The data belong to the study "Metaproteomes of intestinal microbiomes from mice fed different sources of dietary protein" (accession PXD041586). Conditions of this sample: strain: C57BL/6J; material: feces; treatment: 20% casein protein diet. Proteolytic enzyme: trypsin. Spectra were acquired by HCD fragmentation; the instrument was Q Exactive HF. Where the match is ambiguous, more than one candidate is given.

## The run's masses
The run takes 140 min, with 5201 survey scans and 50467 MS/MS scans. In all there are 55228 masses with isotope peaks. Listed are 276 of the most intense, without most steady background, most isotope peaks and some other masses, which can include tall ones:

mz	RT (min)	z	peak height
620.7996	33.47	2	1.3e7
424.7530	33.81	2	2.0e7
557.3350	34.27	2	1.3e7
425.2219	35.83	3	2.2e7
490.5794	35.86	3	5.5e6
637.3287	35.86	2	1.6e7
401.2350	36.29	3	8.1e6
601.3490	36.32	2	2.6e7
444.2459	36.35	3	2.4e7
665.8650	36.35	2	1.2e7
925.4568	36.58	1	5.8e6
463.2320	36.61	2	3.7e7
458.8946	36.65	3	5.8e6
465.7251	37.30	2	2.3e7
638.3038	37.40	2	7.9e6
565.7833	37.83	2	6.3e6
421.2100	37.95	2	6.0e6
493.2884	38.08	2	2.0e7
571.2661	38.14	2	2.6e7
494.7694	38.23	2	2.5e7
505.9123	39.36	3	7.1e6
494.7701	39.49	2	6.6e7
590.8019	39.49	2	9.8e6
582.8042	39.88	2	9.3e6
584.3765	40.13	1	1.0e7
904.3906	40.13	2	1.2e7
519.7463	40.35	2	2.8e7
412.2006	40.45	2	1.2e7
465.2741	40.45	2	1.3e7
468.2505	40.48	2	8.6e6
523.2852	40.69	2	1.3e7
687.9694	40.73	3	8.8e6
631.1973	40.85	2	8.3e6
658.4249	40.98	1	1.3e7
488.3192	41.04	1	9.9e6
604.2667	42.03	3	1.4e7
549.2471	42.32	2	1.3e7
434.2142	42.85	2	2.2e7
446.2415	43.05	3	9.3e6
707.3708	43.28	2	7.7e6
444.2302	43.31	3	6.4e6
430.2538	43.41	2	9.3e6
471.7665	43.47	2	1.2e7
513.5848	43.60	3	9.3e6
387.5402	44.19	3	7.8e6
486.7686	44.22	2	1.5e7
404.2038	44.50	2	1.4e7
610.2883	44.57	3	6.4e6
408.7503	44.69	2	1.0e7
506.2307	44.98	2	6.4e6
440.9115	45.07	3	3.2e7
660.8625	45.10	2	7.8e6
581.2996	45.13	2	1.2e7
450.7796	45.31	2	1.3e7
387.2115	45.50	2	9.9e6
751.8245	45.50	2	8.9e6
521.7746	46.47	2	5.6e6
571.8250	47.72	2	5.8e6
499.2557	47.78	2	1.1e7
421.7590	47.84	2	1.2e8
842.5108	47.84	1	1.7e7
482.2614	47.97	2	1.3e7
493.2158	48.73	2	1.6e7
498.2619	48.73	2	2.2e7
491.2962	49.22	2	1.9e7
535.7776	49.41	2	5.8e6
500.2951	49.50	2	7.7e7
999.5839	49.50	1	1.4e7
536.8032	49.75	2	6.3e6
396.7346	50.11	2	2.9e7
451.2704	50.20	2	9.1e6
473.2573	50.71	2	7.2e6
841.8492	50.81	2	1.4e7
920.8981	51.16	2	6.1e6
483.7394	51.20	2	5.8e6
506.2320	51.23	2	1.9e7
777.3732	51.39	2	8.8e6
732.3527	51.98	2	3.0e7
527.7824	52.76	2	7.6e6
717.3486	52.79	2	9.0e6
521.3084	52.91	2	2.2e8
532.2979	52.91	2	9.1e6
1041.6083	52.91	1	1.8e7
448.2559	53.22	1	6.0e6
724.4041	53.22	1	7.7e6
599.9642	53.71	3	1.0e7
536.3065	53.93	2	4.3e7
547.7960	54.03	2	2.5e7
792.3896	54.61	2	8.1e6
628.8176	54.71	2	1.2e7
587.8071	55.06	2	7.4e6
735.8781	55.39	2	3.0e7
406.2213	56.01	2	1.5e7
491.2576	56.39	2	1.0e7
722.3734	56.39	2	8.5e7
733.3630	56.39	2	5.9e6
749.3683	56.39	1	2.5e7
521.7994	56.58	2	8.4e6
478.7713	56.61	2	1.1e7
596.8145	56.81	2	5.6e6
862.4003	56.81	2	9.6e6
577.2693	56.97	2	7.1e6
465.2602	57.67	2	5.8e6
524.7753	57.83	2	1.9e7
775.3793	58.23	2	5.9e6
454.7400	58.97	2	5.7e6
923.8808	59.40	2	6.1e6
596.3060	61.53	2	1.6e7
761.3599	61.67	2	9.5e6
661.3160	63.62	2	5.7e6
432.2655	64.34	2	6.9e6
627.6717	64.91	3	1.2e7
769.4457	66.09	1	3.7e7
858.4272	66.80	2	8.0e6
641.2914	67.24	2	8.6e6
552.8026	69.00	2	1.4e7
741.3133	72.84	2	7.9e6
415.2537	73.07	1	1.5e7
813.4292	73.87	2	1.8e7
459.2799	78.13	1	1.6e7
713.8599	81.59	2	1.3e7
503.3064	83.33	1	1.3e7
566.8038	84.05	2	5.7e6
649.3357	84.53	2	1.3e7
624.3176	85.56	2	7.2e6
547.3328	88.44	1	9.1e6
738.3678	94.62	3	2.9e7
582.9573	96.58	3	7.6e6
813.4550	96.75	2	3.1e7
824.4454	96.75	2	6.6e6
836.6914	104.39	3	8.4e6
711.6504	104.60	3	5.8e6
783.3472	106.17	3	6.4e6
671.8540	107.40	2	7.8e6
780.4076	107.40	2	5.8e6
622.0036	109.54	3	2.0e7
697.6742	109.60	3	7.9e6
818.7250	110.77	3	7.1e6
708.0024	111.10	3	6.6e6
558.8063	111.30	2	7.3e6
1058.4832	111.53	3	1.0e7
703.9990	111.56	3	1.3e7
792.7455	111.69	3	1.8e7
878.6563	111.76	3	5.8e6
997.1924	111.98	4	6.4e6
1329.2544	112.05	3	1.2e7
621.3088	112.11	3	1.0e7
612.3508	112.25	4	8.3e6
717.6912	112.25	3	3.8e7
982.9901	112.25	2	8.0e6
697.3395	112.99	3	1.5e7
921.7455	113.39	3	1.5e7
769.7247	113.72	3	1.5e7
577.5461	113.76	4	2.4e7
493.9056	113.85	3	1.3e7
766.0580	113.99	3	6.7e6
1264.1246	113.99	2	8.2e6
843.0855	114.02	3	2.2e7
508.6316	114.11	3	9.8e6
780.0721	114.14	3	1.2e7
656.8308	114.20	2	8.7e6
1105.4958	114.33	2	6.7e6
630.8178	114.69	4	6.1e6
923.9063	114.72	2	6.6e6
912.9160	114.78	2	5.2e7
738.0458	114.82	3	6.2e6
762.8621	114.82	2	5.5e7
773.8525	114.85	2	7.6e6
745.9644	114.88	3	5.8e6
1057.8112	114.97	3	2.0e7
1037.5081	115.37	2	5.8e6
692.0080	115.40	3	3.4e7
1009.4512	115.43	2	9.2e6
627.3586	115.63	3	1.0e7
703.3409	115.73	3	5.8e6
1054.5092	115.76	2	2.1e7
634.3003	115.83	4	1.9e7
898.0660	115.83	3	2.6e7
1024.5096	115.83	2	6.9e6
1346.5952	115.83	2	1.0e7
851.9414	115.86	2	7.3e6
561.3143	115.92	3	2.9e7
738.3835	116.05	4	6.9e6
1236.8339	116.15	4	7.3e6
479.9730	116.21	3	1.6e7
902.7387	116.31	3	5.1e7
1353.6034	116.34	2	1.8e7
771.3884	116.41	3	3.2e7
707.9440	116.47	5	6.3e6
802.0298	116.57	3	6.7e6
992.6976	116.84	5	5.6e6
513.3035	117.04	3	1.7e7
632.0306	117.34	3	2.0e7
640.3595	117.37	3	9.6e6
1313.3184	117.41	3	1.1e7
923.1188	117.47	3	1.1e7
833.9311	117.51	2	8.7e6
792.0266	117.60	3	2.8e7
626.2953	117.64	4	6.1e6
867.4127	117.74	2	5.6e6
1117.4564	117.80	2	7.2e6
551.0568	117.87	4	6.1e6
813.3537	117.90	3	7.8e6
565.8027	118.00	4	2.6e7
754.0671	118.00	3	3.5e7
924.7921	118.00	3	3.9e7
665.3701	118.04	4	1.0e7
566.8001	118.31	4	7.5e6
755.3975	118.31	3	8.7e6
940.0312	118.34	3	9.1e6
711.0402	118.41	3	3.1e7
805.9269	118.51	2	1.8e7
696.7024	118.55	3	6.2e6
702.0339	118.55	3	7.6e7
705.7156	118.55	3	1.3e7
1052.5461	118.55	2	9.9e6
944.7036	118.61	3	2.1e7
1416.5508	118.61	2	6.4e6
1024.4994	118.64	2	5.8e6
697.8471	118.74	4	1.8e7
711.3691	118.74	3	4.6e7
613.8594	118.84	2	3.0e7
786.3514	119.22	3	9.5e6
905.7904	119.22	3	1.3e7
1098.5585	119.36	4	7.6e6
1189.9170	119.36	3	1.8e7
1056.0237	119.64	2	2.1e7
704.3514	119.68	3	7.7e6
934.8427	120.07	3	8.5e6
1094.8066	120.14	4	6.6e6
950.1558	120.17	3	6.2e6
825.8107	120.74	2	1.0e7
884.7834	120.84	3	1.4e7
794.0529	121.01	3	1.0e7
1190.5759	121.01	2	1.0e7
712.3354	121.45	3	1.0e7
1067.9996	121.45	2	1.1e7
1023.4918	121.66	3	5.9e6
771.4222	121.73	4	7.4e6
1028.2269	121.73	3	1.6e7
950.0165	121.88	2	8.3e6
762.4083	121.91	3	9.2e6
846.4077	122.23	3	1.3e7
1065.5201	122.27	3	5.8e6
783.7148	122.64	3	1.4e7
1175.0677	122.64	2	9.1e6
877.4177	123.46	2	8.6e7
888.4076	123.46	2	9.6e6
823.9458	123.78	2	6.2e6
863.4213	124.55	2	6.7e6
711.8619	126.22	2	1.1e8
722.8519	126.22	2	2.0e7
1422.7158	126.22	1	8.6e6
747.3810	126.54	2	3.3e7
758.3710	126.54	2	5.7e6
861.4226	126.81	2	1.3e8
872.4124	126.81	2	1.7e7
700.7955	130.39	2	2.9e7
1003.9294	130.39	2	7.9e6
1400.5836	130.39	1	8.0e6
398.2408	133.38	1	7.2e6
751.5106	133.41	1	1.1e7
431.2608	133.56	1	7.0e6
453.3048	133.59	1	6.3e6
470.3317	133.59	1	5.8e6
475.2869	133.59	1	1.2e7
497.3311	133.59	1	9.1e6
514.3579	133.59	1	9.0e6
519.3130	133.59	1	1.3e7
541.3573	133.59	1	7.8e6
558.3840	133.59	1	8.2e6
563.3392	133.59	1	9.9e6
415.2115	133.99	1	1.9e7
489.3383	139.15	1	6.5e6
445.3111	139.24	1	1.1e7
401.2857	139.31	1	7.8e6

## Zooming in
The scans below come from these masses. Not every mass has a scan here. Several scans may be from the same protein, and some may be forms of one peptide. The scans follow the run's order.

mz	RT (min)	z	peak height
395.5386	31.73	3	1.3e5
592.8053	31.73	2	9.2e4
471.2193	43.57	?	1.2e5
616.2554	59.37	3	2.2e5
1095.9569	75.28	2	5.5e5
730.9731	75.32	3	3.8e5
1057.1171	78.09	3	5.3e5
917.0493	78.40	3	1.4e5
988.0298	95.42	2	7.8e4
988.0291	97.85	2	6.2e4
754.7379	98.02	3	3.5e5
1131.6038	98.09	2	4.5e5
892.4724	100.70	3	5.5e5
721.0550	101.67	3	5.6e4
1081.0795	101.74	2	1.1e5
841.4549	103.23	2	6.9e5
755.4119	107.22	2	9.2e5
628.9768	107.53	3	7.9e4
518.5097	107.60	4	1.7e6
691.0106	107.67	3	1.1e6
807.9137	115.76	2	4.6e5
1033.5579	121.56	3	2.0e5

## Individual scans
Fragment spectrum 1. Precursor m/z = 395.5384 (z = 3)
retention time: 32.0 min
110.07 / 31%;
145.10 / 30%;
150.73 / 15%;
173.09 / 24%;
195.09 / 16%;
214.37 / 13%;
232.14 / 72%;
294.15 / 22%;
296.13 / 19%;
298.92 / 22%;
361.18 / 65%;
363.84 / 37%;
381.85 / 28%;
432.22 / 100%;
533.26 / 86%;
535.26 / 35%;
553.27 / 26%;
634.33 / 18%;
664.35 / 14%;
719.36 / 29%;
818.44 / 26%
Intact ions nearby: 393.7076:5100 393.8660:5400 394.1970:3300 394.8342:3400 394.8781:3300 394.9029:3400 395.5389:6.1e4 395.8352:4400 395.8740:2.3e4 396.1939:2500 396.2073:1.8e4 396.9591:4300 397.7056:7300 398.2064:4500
Interpreted peaks:
ion	m/z
y2	232.14
y3	361.18
y4	432.22
y5	533.26
y7	719.36
y8	818.44
b2	173.09
b6	553.27
b6-H2O	535.26
b7-H2O	634.33
a2	145.10
internal-GH	195.09
internal-GHV	294.15
internal-TGH	296.13
Imm-H	110.07
Sequence: ATGHVSVTAEGR [99%]
Protein: Mucin-2 (Fcgbp, E9Q9C6, Mus musculus)

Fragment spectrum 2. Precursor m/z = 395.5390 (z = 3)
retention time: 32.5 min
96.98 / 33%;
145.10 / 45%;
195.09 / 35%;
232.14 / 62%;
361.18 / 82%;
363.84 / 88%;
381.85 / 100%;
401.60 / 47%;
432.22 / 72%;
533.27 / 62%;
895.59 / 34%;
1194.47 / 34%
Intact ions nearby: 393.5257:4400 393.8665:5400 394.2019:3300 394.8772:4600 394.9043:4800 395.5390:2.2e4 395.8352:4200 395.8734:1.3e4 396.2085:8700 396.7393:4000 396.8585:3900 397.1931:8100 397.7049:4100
The same precursor as scan 1 and at about the same time. The peaks in common include that scan's y2, y3, y4 and y5.
Interpreted peaks:
ion	m/z
y2	232.14
y3	361.18
y4	432.22
y5	533.27
a2	145.10
internal-GH	195.09
Sequence: ATGHVSVTAEGR [90%]
Protein: Mucin-2 (Fcgbp, E9Q9C6, Mus musculus)

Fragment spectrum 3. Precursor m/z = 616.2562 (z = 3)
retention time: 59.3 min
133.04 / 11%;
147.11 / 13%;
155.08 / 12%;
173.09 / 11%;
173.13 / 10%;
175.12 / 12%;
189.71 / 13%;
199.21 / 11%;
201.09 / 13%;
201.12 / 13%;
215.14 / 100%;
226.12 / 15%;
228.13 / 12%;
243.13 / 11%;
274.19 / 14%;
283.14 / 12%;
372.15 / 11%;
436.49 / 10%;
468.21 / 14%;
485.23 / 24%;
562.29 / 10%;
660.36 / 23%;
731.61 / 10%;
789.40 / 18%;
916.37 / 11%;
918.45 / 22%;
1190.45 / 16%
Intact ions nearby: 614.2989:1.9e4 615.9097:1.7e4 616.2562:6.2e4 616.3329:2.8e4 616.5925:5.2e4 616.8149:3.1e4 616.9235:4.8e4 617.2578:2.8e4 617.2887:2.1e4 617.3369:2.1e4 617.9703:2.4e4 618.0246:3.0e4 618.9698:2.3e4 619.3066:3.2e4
Interpreted peaks:
ion	m/z
y2	215.14
b3	226.12
b10	916.37
b13	1190.45
internal-GPQ	283.14
Imm-C(cam)	133.04
Sequence: APGSSLGC[+57.0215]GEGC[+57.0215]GPQGC[+57.0215]PV [60%]
Protein: Mucin-2 (Fcgbp, E9Q9C6, Mus musculus), if the peptide is right

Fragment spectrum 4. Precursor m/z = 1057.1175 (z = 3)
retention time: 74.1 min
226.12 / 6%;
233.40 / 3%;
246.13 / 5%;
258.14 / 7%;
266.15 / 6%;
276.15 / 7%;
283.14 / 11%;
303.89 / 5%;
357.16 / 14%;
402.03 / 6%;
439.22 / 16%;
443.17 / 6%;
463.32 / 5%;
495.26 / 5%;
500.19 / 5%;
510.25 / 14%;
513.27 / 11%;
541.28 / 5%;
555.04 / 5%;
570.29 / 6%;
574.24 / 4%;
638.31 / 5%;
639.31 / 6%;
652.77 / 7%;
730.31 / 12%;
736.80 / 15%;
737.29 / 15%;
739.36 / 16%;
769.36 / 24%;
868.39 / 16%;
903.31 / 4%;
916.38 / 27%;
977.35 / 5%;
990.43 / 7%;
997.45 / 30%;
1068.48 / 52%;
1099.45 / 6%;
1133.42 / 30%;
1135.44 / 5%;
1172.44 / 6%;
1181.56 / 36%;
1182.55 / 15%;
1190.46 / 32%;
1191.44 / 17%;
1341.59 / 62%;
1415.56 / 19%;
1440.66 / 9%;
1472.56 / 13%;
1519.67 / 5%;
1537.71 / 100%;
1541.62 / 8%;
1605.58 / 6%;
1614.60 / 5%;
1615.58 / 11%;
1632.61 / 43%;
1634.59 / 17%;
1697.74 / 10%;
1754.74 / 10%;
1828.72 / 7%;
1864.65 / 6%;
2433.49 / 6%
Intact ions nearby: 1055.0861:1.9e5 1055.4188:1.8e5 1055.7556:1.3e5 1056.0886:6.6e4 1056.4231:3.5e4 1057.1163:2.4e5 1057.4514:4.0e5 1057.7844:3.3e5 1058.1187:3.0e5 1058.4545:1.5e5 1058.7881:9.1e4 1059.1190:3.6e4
Interpreted peaks:
ion	m/z
y2	276.15
y3	439.22
y4	510.25
y5	638.31
y6	739.36
y7	868.39
y8	997.45
y9	1068.48
y10	1181.56
y11	1341.59
y12	1440.66
y13	1537.71
y13(2+)	769.36
y14	1697.74
y15	1754.74
y17(2+)	990.43
b3	226.12
b6	513.27
b7	570.29
b8	730.31
b10	916.38
b12	1133.42
b13	1190.46
b15	1415.56
b16	1472.56
b17	1632.61
b19	1828.72
y2-H2O	258.14
b6-H2O	495.26
b13-H2O	1172.44
b17-H2O	1614.60
b17-NH3	1615.58
internal-GPQ	283.14
internal-C[+57.0215]PV	357.16
internal-C[+57.0215]GPQ	443.17
internal-PVC[+57.0215]LA	541.28
Sequence: APGSSLGC[+57.0215]GEGC[+57.0215]GPQGC[+57.0215]PVC[+57.0215]LAEETQAYEK [95%]
Protein: Mucin-2 (Fcgbp, E9Q9C6, Mus musculus)

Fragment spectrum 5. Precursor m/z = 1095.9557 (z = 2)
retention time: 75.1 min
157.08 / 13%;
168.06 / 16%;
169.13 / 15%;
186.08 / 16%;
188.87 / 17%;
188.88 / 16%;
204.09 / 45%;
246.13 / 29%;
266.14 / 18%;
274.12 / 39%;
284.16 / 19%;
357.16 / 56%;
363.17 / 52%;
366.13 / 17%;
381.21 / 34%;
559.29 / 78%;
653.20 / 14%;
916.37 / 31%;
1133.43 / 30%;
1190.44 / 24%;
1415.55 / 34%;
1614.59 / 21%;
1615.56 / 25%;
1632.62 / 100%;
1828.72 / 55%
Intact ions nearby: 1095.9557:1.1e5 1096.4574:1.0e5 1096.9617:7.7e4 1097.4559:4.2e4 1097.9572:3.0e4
Relative to scan 4, the neutral mass is about 978.43 Da lighter. The peaks in common include scan 4's b10, b12, b13, b15, b17 and b19. Shifted by that mass: that scan's y11 to 363.17 (y3 here), y13 to 559.29 (y5 here).
Interpreted peaks:
ion	m/z
y3	363.17
y5	559.29
b10	916.37
b12	1133.43
b13	1190.44
b15	1415.55
b17	1632.62
b19	1828.72
b17-H2O	1614.59
b17-NH3	1615.56
internal-C[+57.0215]L-CO	246.13
internal-C[+57.0215]L	274.12
internal-C[+57.0215]PV	357.16
Sequence: APGSSLGC[+57.0215]GEGC[+57.0215]GPQGC[+57.0215]PVC[+57.0215]LA [90%]
Protein: Mucin-2 (Fcgbp, E9Q9C6, Mus musculus)

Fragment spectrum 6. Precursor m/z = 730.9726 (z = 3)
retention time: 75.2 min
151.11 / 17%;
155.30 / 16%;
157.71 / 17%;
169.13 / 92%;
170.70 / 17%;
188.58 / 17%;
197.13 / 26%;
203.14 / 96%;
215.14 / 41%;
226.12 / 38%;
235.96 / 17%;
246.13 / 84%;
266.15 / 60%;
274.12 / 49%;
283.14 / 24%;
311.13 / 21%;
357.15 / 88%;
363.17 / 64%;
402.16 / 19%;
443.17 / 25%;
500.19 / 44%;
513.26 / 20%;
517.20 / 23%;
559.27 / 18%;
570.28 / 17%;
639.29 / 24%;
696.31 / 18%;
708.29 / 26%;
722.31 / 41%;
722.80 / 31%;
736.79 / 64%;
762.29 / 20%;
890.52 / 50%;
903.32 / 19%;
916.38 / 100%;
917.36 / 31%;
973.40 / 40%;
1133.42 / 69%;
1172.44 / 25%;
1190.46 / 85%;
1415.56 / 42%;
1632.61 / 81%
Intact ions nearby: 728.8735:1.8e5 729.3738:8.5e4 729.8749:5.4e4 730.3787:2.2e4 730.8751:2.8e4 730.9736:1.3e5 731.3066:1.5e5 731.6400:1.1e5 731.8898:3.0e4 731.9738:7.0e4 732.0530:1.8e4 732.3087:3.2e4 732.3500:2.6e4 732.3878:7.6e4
Same neutral mass as scan 5, in a different charge state and at about the same time. Recurring here: that scan's b10, b12, b13, b15, b17 and y3.
Interpreted peaks:
ion	m/z
y2	203.14
y3	363.17
b3	226.12
b6	513.26
b7	570.28
b10	916.38
b11	973.40
b12	1133.42
b13	1190.46
b15	1415.56
b17	1632.61
b13-H2O	1172.44
internal-GPQ	283.14
internal-C[+57.0215]PV	357.15
internal-C[+57.0215]GPQ	443.17
Sequence: APGSSLGC[+57.0215]GEGC[+57.0215]GPQGC[+57.0215]PVC[+57.0215]LA [99%]
Protein: Mucin-2 (Fcgbp, E9Q9C6, Mus musculus)

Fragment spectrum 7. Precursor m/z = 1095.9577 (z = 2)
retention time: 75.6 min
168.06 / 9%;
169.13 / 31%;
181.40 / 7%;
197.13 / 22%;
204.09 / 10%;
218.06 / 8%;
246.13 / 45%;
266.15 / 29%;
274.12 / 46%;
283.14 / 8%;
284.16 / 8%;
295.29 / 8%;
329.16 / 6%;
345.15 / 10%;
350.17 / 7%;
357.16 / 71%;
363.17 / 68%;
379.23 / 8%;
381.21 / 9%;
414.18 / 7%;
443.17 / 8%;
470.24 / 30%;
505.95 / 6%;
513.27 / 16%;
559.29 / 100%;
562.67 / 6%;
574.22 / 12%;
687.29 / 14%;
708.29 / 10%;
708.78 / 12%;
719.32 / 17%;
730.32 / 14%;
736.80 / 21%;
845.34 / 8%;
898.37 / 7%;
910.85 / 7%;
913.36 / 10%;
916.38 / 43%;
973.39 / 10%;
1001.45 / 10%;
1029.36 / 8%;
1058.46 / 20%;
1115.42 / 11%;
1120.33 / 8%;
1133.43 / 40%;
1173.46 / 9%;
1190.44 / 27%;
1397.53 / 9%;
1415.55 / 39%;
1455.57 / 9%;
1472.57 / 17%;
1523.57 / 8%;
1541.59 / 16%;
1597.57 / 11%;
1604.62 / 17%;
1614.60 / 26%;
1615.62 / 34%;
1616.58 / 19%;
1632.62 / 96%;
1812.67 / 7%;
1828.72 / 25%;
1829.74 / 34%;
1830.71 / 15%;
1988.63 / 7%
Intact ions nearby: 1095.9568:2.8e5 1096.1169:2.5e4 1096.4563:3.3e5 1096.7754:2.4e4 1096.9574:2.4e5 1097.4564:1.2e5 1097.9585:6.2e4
The same precursor as scan 5 and at about the same time. The peaks in common include scan 5's b10, b12, b13, b15, b17, b19, y3 and y5.
Interpreted peaks:
ion	m/z
y3	363.17
y5	559.29
y6	719.32
y9	1001.45
y10	1058.46
b6	513.27
b8	730.32
b10	916.38
b11	973.39
b12	1133.43
b13	1190.44
b15	1415.55
b16	1472.57
b17	1632.62
b19	1828.72
y3-H2O	345.15
y15-NH3	1604.62
b10-H2O	898.37
b12-H2O	1115.42
b15-H2O	1397.53
b16-NH3	1455.57
b17-H2O	1614.60
b17-NH3	1615.62
internal-PV-CO	169.13
internal-PV	197.13
internal-GC[+57.0215]	218.06
internal-C[+57.0215]L-CO	246.13
internal-C[+57.0215]L	274.12
internal-GPQ	283.14
internal-C[+57.0215]PV	357.16
internal-GC[+57.0215]PV	414.18
internal-PVC[+57.0215]L	470.24
b19 isotope	1829.74
Sequence: APGSSLGC[+57.0215]GEGC[+57.0215]GPQGC[+57.0215]PVC[+57.0215]LA [90%]
Protein: Mucin-2 (Fcgbp, E9Q9C6, Mus musculus)

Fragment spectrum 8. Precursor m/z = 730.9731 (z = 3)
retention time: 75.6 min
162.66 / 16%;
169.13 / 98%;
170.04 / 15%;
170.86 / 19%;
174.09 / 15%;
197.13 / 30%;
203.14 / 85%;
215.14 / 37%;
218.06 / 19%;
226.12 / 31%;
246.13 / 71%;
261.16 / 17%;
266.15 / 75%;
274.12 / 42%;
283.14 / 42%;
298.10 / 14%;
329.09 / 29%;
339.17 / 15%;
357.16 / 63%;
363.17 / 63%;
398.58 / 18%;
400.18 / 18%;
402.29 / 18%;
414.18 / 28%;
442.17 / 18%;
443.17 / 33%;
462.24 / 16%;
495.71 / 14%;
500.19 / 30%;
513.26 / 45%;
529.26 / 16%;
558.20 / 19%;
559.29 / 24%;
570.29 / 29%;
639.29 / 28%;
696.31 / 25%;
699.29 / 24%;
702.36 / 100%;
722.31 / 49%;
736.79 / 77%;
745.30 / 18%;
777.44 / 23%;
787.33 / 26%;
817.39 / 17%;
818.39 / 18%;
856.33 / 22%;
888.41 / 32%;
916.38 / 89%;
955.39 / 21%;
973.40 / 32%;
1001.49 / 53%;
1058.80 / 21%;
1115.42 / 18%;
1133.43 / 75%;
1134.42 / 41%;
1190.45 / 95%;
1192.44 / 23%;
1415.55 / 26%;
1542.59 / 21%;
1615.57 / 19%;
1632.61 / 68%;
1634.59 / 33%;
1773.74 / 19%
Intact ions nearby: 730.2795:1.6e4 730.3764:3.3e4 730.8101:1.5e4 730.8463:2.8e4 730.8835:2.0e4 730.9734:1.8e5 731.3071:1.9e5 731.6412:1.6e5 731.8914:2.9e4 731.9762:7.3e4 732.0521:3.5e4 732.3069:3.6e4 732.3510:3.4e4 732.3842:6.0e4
Same neutral mass as scan 5, in a different charge state and at about the same time. Recurring here: scan 5's b10, b12, b13, b15, b17, y3 and y5.
Interpreted peaks:
ion	m/z
y2	203.14
y3	363.17
y4	462.24
y5	559.29
b3	226.12
b5	400.18
b6	513.26
b7	570.29
b9	787.33
b10	916.38
b11	973.40
b12	1133.43
b13	1190.45
b15	1415.55
b17	1632.61
b11-H2O	955.39
b12-H2O	1115.42
b17-NH3	1615.57
internal-GPQ	283.14
internal-C[+57.0215]PV	357.16
internal-GC[+57.0215]PV	414.18
internal-C[+57.0215]GPQ	443.17
internal-PQGC[+57.0215]PV	639.29
Sequence: APGSSLGC[+57.0215]GEGC[+57.0215]GPQGC[+57.0215]PVC[+57.0215]LA [99%]
Protein: Mucin-2 (Fcgbp, E9Q9C6, Mus musculus)

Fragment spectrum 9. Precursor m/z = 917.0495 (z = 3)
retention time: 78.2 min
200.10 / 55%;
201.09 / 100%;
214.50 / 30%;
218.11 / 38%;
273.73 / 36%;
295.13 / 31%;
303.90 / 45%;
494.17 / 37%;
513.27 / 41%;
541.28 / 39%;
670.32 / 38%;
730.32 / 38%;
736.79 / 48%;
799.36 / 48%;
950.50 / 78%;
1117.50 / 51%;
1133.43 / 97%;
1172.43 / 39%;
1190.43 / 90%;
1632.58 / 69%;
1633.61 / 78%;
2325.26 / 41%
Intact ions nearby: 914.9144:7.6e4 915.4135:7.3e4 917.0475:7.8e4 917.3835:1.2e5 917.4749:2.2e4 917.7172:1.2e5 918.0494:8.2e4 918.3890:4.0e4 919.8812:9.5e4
Relative to scan 4, the neutral mass is about 420.20 Da lighter. Shared peaks include that scan's b6, b8, b12, b13 and b17. Shifted by that mass: that scan's y5 to 218.11 (y2 here), y13 to 1117.50 (y10 here).
Interpreted peaks:
ion	m/z
y2	218.11
y10	1117.50
b6	513.27
b8	730.32
b12	1133.43
b13	1190.43
b17	1632.58
y2-H2O	200.10
y2-NH3	201.09
b13-H2O	1172.43
internal-PVC[+57.0215]LA	541.28
internal-PVC[+57.0215]LAE	670.32
Sequence: APGSSLGC[+57.0215]GEGC[+57.0215]GPQGC[+57.0215]PVC[+57.0215]LAEETQA [60%]
Protein: Mucin-2 (Fcgbp, E9Q9C6, Mus musculus), if the peptide is right

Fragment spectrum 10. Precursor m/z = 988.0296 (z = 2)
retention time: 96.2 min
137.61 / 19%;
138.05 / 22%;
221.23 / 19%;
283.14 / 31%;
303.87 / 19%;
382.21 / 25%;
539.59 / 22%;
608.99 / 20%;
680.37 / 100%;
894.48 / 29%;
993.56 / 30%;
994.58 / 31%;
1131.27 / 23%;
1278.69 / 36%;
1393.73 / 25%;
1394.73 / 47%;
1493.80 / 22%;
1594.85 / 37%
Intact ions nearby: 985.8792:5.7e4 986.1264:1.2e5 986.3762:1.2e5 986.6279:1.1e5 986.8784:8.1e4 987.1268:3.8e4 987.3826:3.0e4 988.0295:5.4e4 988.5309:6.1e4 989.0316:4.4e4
Interpreted peaks:
ion	m/z
y7	680.37
y9	894.48
y10	993.56
y13	1278.69
y14	1393.73
b3	283.14
b4	382.21
Sequence: GPQVTVDGEVVTLPVATGHV [90%]
Protein: Mucin-2 (Fcgbp, E9Q9C6, Mus musculus)

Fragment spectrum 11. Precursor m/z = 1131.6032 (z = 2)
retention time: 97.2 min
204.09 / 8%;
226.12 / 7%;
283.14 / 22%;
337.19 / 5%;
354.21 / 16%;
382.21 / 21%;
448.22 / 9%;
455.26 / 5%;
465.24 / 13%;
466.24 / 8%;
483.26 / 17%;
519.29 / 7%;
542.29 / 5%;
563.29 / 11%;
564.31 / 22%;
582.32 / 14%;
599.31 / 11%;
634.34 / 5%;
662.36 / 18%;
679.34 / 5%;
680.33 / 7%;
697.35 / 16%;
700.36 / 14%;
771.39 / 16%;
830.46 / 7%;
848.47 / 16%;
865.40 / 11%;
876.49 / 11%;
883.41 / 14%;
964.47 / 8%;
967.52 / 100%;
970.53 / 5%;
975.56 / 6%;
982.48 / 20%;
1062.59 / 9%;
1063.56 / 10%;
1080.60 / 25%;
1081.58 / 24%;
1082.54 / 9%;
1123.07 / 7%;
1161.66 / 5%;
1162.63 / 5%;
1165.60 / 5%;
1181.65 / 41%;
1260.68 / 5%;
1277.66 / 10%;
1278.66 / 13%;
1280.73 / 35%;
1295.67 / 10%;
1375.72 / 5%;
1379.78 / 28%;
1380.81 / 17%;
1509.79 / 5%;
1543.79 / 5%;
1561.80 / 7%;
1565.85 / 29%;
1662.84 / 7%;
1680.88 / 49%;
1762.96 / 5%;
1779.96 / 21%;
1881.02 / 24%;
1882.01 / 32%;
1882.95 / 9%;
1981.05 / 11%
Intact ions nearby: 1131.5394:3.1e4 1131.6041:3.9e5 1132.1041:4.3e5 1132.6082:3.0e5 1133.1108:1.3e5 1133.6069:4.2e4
Against scan 10, the neutral mass is about 287.15 Da heavier. Shared peaks include that scan's b3 and b4. Shifted by that mass: that scan's y7 to 967.52 (y10 here), y9 to 1181.65 (y12 here), y10 to 1280.73 (y13 here), y13 to 1565.85 (y16 here), y14 to 1680.88 (y17 here).
Interpreted peaks:
ion	m/z
y5	542.29
y6	599.31
y7	700.36
y8	771.39
y10	967.52
y11	1080.60
y12	1181.65
y13	1280.73
y14	1379.78
y16	1565.85
y17	1680.88
y18	1779.96
b3	283.14
b4	382.21
b5	483.26
b6	582.32
b7	697.35
b9	883.41
b10	982.48
b13	1295.67
y11-H2O	1062.59
y17-H2O	1662.84
b5-H2O	465.24
b6-H2O	564.31
b7-H2O	679.34
b7-NH3	680.33
b9-H2O	865.40
b10-H2O	964.47
b13-H2O	1277.66
b13-NH3	1278.66
b14-NH3	1375.72
a4	354.21
a5	455.26
internal-PQ	226.12
internal-PVATGH	563.29
Sequence: GPQVTVDGEVVTLPVATGHVSVT [99%]
Protein: Mucin-2 (Fcgbp, E9Q9C6, Mus musculus)

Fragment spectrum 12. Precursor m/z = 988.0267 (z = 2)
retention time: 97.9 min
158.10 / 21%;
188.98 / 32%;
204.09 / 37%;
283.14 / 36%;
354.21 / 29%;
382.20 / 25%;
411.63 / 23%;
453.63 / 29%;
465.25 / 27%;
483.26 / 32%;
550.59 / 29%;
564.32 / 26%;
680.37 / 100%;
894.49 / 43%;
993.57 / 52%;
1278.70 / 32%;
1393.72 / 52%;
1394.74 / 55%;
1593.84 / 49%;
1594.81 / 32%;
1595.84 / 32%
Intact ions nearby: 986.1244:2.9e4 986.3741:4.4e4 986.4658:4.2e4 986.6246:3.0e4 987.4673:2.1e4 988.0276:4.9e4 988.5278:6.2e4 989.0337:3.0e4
Same precursor as scan 10, but 2 min later. Recurring here: that scan's b3, b4, y7, y9, y10, y13 and y14.
Interpreted peaks:
ion	m/z
y7	680.37
y9	894.49
y10	993.57
y13	1278.70
y14	1393.72
y16	1593.84
b3	283.14
b4	382.20
b5	483.26
b5-H2O	465.25
b6-H2O	564.32
y14 isotope	1394.74
Sequence: GPQVTVDGEVVTLPVATGHV [90%]
Protein: Mucin-2 (Fcgbp, E9Q9C6, Mus musculus)

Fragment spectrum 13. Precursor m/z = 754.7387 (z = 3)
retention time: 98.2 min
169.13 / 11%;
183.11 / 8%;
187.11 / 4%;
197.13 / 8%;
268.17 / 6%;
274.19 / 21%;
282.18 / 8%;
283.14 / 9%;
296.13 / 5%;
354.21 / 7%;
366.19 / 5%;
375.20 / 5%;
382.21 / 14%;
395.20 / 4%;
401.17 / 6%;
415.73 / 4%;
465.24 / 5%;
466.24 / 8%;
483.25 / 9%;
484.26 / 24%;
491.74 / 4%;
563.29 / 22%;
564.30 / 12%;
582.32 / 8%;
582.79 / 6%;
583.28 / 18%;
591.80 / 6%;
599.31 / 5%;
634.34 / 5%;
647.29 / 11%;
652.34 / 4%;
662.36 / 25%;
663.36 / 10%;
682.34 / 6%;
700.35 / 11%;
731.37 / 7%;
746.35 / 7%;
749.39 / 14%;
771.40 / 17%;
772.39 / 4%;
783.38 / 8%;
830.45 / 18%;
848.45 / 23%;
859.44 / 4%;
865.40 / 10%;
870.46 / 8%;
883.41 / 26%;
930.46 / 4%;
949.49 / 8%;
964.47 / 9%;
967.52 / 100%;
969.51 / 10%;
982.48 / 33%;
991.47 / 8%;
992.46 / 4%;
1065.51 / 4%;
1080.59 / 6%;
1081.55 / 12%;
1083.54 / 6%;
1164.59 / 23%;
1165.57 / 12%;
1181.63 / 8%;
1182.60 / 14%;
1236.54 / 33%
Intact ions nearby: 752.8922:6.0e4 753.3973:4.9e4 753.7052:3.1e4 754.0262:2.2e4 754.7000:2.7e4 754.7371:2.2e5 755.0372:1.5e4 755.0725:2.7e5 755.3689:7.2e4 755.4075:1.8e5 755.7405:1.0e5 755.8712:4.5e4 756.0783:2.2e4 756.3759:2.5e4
Same neutral mass as scan 11, in a different charge state. Shared peaks include scan 11's b9, b10, y6, y7, y8, y10, y11 and y12.
Interpreted peaks:
ion	m/z
y6	599.31
y7	700.35
y8	771.40
y9	870.46
y10	967.52
y10(2+)	484.26
y11	1080.59
y12	1181.63
b3	283.14
b4	382.21
b5	483.25
b6	582.32
b9	883.41
b10	982.48
b11	1081.55
b12	1182.60
y7-H2O	682.34
y10-H2O	949.49
b5-H2O	465.24
b5-NH3	466.24
b6-H2O	564.30
b9-H2O	865.40
b10-H2O	964.47
b12-H2O	1164.59
b12-NH3	1165.57
a4	354.21
internal-PV-CO	169.13
internal-VS	187.11
internal-PV	197.13
internal-PVA	268.17
internal-TGH	296.13
internal-TGHV	395.20
internal-VDGE	401.17
internal-PVATGH	563.29
Sequence: GPQVTVDGEVVTLPVATGHVSVT [99%]
Protein: Mucin-2 (Fcgbp, E9Q9C6, Mus musculus)

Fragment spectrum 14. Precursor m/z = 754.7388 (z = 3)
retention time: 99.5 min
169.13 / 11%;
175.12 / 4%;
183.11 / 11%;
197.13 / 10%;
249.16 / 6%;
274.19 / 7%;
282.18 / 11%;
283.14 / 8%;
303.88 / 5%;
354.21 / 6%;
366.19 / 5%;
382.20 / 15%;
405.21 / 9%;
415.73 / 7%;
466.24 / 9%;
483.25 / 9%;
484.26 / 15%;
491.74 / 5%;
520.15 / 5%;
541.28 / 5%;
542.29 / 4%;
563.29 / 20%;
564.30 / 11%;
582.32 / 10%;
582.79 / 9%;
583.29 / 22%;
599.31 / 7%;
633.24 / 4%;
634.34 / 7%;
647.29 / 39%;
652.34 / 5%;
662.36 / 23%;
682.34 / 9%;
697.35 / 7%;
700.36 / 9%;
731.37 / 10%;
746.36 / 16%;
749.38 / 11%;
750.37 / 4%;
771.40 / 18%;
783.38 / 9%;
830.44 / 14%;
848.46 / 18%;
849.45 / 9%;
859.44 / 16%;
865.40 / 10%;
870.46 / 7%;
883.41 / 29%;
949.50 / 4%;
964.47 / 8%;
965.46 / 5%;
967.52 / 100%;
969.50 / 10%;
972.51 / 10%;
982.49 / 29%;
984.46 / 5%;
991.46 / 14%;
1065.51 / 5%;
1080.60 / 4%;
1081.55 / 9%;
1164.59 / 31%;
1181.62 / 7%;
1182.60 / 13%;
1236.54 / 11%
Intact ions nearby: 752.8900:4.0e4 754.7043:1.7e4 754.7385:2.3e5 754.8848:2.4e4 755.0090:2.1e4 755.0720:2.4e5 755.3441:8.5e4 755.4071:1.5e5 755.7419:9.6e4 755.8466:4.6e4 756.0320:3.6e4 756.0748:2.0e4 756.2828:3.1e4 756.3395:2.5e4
Same precursor as scan 13. Recurring here: scan 13's b12, y6, y7, y8, y9, y10, y10(2+) and y11.
Interpreted peaks:
ion	m/z
y5	542.29
y6	599.31
y7	700.36
y8	771.40
y9	870.46
y10	967.52
y10(2+)	484.26
y11	1080.60
b3	283.14
b4	382.20
b5	483.25
b6	582.32
b7	697.35
b9	883.41
b10	982.49
b11	1081.55
b12	1182.60
y7-H2O	682.34
y10-H2O	949.50
b9-H2O	865.40
b10-H2O	964.47
b10-NH3	965.46
b12-H2O	1164.59
a4	354.21
internal-PV-CO	169.13
internal-PV	197.13
internal-PVATGH	563.29
Sequence: GPQVTVDGEVVTLPVATGHVSVT [99%]
Protein: Mucin-2 (Fcgbp, E9Q9C6, Mus musculus)

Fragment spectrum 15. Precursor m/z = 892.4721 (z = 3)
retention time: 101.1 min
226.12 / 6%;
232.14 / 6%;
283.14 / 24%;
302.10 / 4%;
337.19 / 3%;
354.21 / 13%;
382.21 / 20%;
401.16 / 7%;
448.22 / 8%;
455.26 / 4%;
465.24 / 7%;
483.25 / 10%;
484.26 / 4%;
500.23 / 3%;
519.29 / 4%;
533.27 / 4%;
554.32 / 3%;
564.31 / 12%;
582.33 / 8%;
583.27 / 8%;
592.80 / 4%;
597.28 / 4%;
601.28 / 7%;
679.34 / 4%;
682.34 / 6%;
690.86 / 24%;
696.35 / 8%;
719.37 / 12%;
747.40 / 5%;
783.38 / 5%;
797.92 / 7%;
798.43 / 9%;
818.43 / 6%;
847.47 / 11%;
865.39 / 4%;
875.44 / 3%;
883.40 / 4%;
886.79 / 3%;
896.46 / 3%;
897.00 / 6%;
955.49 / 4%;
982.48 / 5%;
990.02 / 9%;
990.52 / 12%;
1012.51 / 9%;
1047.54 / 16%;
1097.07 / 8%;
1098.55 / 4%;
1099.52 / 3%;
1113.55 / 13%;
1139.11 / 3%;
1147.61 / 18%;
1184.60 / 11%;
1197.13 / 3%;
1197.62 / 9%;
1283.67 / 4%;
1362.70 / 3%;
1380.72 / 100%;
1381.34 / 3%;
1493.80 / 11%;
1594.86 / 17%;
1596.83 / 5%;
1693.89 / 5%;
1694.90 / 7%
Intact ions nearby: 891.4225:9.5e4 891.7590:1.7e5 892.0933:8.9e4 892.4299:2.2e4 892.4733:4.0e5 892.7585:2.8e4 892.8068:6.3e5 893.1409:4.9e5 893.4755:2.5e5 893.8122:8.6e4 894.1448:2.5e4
Relative to scan 14, the neutral mass is about 413.20 Da heavier. Shared peaks include that scan's b3, b4, b5, b6 and b10. Shifted by that mass: scan 14's y5 to 955.49 (y9 here), y6 to 1012.51 (y10 here), y7 to 1113.55 (y11 here), y8 to 1184.60 (y12 here), y9 to 1283.67 (y13 here).
Interpreted peaks:
ion	m/z
y2	232.14
y5	533.27
y7	719.37
y8	818.43
y9	955.49
y10	1012.51
y11	1113.55
y12	1184.60
y12(2+)	592.80
y13	1283.67
y14	1380.72
y14(2+)	690.86
y15	1493.80
y15(2+)	747.40
y16	1594.86
y16(2+)	797.92
y17	1693.89
y17(2+)	847.47
y18(2+)	897.00
y20(2+)	990.02
y21(2+)	1047.54
y22(2+)	1097.07
y23(2+)	1147.61
y24(2+)	1197.13
b3	283.14
b4	382.21
b5	483.25
b6	582.33
b10	982.48
y14-H2O	1362.70
y14-NH3(2+)	682.34
b5-H2O	465.24
b6-H2O	564.31
b7-H2O	679.34
b9-H2O	865.39
a4	354.21
a5	455.26
a6	554.32
precursor-NH3(3+)	886.79
internal-PQ	226.12
internal-DGE	302.10
internal-VDGE	401.16
y16(2+) isotope	798.43
y20(2+) isotope	990.52
y24(2+) isotope	1197.62
y17 isotope	1694.90
Sequence: GPQVTVDGEVVTLPVATGHVSVTAEGR [99%]
Protein: Mucin-2 (Fcgbp, E9Q9C6, Mus musculus)

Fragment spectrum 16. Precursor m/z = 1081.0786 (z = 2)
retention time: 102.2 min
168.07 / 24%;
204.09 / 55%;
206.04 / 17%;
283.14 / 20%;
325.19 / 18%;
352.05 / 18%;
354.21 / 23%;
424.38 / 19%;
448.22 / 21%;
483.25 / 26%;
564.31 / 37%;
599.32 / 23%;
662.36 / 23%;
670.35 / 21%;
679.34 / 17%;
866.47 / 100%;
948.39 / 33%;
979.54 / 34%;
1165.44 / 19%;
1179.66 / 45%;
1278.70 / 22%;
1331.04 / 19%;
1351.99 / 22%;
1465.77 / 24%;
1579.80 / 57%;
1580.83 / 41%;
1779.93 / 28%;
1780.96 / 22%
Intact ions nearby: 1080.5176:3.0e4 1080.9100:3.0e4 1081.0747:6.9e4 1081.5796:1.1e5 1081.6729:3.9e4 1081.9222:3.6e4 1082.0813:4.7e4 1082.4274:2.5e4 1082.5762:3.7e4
Relative to scan 11, this peptide measures about 101.05 Da lighter. Shared peaks include scan 11's b3 and b5. Shifted by that mass: that scan's y7 to 599.32 (y6 here), y8 to 670.35 (y7 here), y10 to 866.47 (y9 here), y11 to 979.54 (y10 here), y13 to 1179.66 (y12 here).
Interpreted peaks:
ion	m/z
y6	599.32
y7	670.35
y9	866.47
y10	979.54
y12	1179.66
y16	1579.80
y18	1779.93
b3	283.14
b5	483.25
b6-H2O	564.31
b7-H2O	679.34
internal-PQV	325.19
Sequence: GPQVTVDGEVVTLPVATGHVSV [90%]
Protein: Mucin-2 (Fcgbp, E9Q9C6, Mus musculus)

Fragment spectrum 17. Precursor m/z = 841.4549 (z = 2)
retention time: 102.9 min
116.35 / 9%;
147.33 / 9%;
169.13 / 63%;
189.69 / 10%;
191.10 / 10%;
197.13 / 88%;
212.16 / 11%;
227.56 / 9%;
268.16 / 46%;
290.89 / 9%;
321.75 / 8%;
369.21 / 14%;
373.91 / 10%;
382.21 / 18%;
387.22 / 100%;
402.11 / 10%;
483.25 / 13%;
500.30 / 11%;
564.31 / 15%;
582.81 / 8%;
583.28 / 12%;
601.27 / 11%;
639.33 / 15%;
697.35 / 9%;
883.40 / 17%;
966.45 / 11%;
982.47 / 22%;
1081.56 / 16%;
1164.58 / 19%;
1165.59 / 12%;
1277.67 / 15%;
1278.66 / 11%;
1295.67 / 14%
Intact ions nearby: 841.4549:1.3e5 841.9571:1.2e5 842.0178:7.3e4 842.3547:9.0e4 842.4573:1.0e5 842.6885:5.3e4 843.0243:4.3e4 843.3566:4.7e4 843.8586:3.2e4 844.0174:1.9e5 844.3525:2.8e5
Against scan 12, the neutral mass is about 293.14 Da lighter. Shared peaks include scan 12's b4 and b5. Shifted by that mass: scan 12's y7 to 387.22 (y4 here).
Interpreted peaks:
ion	m/z
y2	191.10
y4	387.22
y5	500.30
b4	382.21
b5	483.25
b7	697.35
b9	883.40
b10	982.47
b11	1081.56
b13	1295.67
y4-H2O	369.21
b6-H2O	564.31
b12-H2O	1164.58
b12-NH3	1165.59
b13-H2O	1277.67
b13-NH3	1278.66
internal-PV-CO	169.13
internal-PV	197.13
internal-PVA	268.16
Sequence: GPQVTVDGEVVTLPVAT [99%]
Protein: Mucin-2 (Fcgbp, E9Q9C6, Mus musculus)

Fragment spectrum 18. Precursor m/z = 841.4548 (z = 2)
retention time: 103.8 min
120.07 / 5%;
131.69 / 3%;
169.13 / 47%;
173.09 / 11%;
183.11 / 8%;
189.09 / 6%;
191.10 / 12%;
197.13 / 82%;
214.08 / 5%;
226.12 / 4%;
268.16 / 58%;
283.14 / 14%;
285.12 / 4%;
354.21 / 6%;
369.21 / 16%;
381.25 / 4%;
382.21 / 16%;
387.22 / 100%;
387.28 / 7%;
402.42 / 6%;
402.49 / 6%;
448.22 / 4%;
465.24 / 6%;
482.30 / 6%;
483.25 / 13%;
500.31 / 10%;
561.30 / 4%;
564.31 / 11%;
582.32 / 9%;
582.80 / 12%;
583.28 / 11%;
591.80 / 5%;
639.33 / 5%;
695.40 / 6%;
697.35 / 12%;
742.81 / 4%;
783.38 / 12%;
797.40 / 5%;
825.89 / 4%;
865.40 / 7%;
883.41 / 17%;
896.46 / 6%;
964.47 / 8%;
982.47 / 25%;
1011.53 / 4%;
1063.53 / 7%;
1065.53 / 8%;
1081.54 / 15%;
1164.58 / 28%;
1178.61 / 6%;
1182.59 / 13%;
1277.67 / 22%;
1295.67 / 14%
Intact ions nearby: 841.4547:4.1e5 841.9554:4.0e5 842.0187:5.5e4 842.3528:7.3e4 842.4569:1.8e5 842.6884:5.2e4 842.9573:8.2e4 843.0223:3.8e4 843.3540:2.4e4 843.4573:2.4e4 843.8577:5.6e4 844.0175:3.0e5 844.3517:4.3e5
The same precursor as scan 17. Shared peaks include that scan's b7, b9, b10, b11, b13, y2, y4 and y5.
Interpreted peaks:
ion	m/z
y1	120.07
y2	191.10
y4	387.22
y5	500.31
b3	283.14
b4	382.21
b5	483.25
b6	582.32
b7	697.35
b9	883.41
b10	982.47
b11	1081.54
b12	1182.59
b13	1295.67
y2-H2O	173.09
y4-H2O	369.21
y5-H2O	482.30
b5-H2O	465.24
b6-H2O	564.31
b9-H2O	865.40
b10-H2O	964.47
b11-H2O	1063.53
b12-H2O	1164.58
b13-H2O	1277.67
a4	354.21
internal-PV-CO	169.13
internal-PV	197.13
internal-PQ	226.12
internal-PVA	268.16
internal-LPVA	381.25
Sequence: GPQVTVDGEVVTLPVAT [99%]
Protein: Mucin-2 (Fcgbp, E9Q9C6, Mus musculus)

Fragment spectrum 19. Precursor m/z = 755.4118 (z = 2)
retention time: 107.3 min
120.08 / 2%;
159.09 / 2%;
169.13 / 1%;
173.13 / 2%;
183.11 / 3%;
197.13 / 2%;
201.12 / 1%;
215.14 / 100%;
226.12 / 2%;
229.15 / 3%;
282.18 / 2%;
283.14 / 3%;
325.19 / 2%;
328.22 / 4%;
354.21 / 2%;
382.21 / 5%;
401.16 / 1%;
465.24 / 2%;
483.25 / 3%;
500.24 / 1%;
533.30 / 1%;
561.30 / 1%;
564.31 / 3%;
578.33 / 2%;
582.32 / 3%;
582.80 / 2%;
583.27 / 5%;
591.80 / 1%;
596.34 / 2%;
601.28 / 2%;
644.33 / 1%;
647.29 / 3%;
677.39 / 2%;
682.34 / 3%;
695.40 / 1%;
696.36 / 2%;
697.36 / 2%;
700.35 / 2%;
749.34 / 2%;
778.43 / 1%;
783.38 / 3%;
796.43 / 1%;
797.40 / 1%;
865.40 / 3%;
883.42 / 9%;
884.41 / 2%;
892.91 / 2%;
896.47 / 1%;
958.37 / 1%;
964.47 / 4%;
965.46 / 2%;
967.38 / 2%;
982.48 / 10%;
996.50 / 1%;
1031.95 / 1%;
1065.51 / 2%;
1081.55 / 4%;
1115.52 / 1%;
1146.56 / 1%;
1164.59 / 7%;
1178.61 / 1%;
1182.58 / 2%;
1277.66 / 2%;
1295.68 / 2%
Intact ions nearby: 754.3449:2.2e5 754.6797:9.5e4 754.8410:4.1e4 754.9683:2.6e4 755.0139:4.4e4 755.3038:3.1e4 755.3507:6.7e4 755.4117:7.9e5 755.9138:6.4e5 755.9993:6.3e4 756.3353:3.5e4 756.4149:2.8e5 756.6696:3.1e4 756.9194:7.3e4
Relative to scan 18, the neutral mass is about 172.09 Da lighter. Recurring here: that scan's b5, b6, b7, b9, b10, b11, b12 and b13. Shifted by that mass: that scan's y4 to 215.14 (y2 here), y5 to 328.22 (y3 here).
Interpreted peaks:
ion	m/z
y2	215.14
y3	328.22
b3	283.14
b4	382.21
b5	483.25
b6	582.32
b7	697.36
b9	883.42
b10	982.48
b11	1081.55
b12	1182.58
b13	1295.68
y2-H2O	197.13
b5-H2O	465.24
b6-H2O	564.31
b9-H2O	865.40
b10-H2O	964.47
b10-NH3	965.46
b12-H2O	1164.59
b13-H2O	1277.66
a4	354.21
internal-VT-CO	173.13
internal-VT-H2O	183.11
internal-VT	201.12
internal-PQ	226.12
internal-PQV	325.19
internal-VDGE	401.16
Sequence: GPQVTVDGEVVTLPV [99%]
Protein: Mucin-2 (Fcgbp, E9Q9C6, Mus musculus)

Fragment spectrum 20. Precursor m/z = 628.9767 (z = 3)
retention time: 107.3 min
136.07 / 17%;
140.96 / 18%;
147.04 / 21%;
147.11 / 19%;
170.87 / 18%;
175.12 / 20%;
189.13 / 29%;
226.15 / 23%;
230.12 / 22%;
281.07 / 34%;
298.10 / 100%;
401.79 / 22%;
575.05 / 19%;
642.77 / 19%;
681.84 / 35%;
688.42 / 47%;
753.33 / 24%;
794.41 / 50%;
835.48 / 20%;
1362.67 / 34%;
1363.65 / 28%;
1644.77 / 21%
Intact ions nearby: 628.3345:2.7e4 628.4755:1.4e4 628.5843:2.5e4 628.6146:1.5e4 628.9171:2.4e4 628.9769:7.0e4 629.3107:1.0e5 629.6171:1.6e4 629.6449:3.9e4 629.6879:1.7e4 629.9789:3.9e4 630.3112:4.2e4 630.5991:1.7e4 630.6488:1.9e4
Interpreted peaks:
ion	m/z
y1	147.11
y6	688.42
y7	835.48
y12	1362.67
y12(2+)	681.84
y14(2+)	794.41
b2	298.10
b11(2+)	642.77
internal-PK	226.15
Sequence: C[+57.0215]HPKPGDEEFSIVLEK [90%]
Protein: Mucin-2 (Fcgbp, E9Q9C6, Mus musculus)

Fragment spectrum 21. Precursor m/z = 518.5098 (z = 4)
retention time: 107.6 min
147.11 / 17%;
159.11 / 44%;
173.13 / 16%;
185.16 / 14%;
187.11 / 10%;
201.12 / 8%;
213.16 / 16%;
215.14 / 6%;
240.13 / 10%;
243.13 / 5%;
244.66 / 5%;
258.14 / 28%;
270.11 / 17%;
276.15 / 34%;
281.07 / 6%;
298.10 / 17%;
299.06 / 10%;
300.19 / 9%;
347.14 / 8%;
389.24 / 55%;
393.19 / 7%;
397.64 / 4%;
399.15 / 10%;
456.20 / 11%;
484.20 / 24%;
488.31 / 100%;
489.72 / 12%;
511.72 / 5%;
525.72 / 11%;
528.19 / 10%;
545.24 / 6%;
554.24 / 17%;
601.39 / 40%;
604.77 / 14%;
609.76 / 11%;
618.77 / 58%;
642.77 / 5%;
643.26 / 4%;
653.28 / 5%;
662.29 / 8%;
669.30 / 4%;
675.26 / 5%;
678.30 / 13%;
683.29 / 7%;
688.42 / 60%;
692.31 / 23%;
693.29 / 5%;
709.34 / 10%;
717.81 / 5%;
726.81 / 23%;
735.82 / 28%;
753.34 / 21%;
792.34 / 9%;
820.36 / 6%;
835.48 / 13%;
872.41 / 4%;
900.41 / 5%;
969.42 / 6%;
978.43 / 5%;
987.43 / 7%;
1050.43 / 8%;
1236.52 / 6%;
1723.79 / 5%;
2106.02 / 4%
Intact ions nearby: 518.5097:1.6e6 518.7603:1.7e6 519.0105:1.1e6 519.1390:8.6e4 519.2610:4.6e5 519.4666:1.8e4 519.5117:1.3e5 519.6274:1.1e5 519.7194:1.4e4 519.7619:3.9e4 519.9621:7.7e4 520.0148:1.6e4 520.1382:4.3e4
Against scan 20, this peptide measures about 186.10 Da heavier. Shared peaks include scan 20's y1, y6 and y7. Shifted by that mass, divided by the ion's charge: that scan's b2 to 484.20 (b4 here), b11(2+) to 735.82 (b13(2+) here).
Interpreted peaks:
ion	m/z
y1	147.11
y2	276.15
y3	389.24
y4	488.31
y4(2+)	244.66
y5	601.39
y6	688.42
y7	835.48
b2	187.11
b3	347.14
b4	484.20
b6	709.34
b9	978.43
b9(2+)	489.72
b10(2+)	554.24
b11	1236.52
b11(2+)	618.77
b12(2+)	692.31
b13(2+)	735.82
y2-H2O	258.14
b10-H2O(2+)	545.24
b11-H2O(2+)	609.76
b12-H2O(2+)	683.29
b13-H2O(2+)	726.81
a2	159.11
a4	456.20
internal-SI-CO	173.13
internal-IV-CO	185.16
internal-SI	201.12
internal-IV	213.16
internal-LE-CO	215.14
internal-LE	243.13
internal-PGD	270.11
internal-C[+57.0215]H	298.10
internal-SIV	300.19
internal-PGDE	399.15
internal-PGDEE	528.19
internal-PGDEEF	675.26
Sequence: SVC[+57.0215]HPKPGDEEFSIVLEK [99%]
Protein: Mucin-2 (Fcgbp, E9Q9C6, Mus musculus)

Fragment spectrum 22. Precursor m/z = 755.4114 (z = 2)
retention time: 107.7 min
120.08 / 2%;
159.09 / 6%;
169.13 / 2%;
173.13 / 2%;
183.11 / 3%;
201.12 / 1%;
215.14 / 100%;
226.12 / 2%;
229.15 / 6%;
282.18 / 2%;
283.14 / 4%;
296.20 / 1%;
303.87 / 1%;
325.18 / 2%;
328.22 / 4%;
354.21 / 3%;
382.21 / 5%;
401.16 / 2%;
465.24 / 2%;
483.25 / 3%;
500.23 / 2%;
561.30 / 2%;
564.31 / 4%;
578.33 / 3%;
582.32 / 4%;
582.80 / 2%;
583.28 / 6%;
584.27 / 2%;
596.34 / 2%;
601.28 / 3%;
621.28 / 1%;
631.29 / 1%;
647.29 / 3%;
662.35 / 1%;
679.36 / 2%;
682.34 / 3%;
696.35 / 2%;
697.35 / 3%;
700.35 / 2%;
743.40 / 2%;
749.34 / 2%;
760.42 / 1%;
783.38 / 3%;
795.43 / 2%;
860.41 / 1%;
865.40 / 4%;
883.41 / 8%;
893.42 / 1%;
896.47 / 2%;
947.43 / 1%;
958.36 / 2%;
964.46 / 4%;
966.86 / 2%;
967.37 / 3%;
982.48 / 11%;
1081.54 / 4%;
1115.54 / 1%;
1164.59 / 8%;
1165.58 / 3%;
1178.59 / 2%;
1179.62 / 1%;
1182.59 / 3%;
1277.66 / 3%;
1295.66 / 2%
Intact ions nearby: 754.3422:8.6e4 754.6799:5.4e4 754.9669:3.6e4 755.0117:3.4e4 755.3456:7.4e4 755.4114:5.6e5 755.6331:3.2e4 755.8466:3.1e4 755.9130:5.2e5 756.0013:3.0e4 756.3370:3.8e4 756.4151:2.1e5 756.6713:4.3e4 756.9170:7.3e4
The same precursor as scan 19 and at about the same time. The peaks in common include that scan's b7, b9, b10, b11, b12, b13, y2 and y3.
Interpreted peaks:
ion	m/z
y2	215.14
y3	328.22
b3	283.14
b4	382.21
b5	483.25
b6	582.32
b7	697.35
b9	883.41
b10	982.48
b11	1081.54
b12	1182.59
b13	1295.66
b5-H2O	465.24
b6-H2O	564.31
b9-H2O	865.40
b10-H2O	964.46
b12-H2O	1164.59
b12-NH3	1165.58
b13-H2O	1277.66
a4	354.21
internal-VT-CO	173.13
internal-VT-H2O	183.11
internal-VT	201.12
internal-PQ	226.12
internal-PQV	325.18
internal-VDGE	401.16
Sequence: GPQVTVDGEVVTLPV [99%]
Protein: Mucin-2 (Fcgbp, E9Q9C6, Mus musculus)

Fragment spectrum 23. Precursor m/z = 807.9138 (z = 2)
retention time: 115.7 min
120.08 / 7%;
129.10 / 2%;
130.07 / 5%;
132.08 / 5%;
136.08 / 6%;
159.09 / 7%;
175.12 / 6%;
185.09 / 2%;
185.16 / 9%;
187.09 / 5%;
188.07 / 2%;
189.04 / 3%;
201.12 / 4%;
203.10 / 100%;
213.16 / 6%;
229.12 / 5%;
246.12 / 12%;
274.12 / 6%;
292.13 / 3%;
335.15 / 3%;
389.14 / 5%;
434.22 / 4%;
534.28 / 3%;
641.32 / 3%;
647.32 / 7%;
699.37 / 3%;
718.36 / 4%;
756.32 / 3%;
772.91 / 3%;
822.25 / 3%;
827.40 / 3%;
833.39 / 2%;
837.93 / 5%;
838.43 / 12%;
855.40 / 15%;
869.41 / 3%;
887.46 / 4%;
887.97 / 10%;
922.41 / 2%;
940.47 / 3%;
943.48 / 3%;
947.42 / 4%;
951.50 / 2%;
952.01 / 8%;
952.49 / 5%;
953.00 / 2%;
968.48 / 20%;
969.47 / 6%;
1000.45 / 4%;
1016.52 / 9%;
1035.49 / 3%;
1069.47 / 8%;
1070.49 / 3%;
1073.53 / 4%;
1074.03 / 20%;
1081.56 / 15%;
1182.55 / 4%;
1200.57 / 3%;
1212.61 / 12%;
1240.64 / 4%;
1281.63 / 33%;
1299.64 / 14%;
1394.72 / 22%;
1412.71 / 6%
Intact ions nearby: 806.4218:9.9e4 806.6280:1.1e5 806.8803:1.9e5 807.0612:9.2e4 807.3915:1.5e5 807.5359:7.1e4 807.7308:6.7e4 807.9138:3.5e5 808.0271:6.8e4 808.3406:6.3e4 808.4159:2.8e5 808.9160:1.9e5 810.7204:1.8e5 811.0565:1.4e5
Interpreted peaks:
ion	m/z
y2	203.10
b2	213.16
b8	855.40
b9	968.48
b10	1081.56
b11	1212.61
b12	1299.64
b13	1412.71
y2-H2O	185.09
b12-H2O	1281.63
b12-H2O(2+)	641.32
b13-H2O	1394.72
a2	185.16
a8	827.40
internal-SI	201.12
Imm-F	120.08
Sequence: VLFDGDAHILMSIPS [99%]
Protein: Mucin-2 (Fcgbp, E9Q9C6, Mus musculus)

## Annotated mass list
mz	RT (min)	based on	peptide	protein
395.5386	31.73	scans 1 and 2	ATGHVSVTAEGR	Fcgbp
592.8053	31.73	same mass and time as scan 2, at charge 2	ATGHVSVTAEGR	Fcgbp
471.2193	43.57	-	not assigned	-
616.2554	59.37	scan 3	APGSSLGC[+57.0215]GEGC[+57.0215]GPQGC[+57.0215]PV (uncertain)	Fcgbp, if the peptide is right
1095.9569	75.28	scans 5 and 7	APGSSLGC[+57.0215]GEGC[+57.0215]GPQGC[+57.0215]PVC[+57.0215]LA	Fcgbp
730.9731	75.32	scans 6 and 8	APGSSLGC[+57.0215]GEGC[+57.0215]GPQGC[+57.0215]PVC[+57.0215]LA	Fcgbp
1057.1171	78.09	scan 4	APGSSLGC[+57.0215]GEGC[+57.0215]GPQGC[+57.0215]PVC[+57.0215]LAEETQAYEK	Fcgbp
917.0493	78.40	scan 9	APGSSLGC[+57.0215]GEGC[+57.0215]GPQGC[+57.0215]PVC[+57.0215]LAEETQA (uncertain)	Fcgbp, if the peptide is right
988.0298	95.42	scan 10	GPQVTVDGEVVTLPVATGHV	Fcgbp
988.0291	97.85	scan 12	GPQVTVDGEVVTLPVATGHV	Fcgbp
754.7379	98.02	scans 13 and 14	GPQVTVDGEVVTLPVATGHVSVT	Fcgbp
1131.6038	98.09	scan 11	GPQVTVDGEVVTLPVATGHVSVT	Fcgbp
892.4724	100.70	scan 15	GPQVTVDGEVVTLPVATGHVSVTAEGR	Fcgbp
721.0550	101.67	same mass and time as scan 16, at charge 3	GPQVTVDGEVVTLPVATGHVSV	Fcgbp
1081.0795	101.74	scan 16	GPQVTVDGEVVTLPVATGHVSV	Fcgbp
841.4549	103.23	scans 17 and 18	GPQVTVDGEVVTLPVAT	Fcgbp
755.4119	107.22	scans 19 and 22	GPQVTVDGEVVTLPV	Fcgbp
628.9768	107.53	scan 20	C[+57.0215]HPKPGDEEFSIVLEK	Fcgbp
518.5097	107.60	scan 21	SVC[+57.0215]HPKPGDEEFSIVLEK	Fcgbp
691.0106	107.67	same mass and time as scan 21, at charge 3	SVC[+57.0215]HPKPGDEEFSIVLEK	Fcgbp
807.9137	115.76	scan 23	VLFDGDAHILMSIPS	Fcgbp
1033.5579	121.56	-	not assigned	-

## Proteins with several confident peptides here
- Scans 1, 2, 4, 5, 6, 7, 8, 10, 11, 12, 13, 14, 15, 16, 17, 18, 19, 20, 21, 22 and 23: 12 peptides of Mucin-2 (Fcgbp, E9Q9C6, Mus musculus). These scans cover residues 2062-2079, 2102-2128, 2140-2154 and 2195-2224 of its 2583 residues. Scans 3 and 9 may belong here too.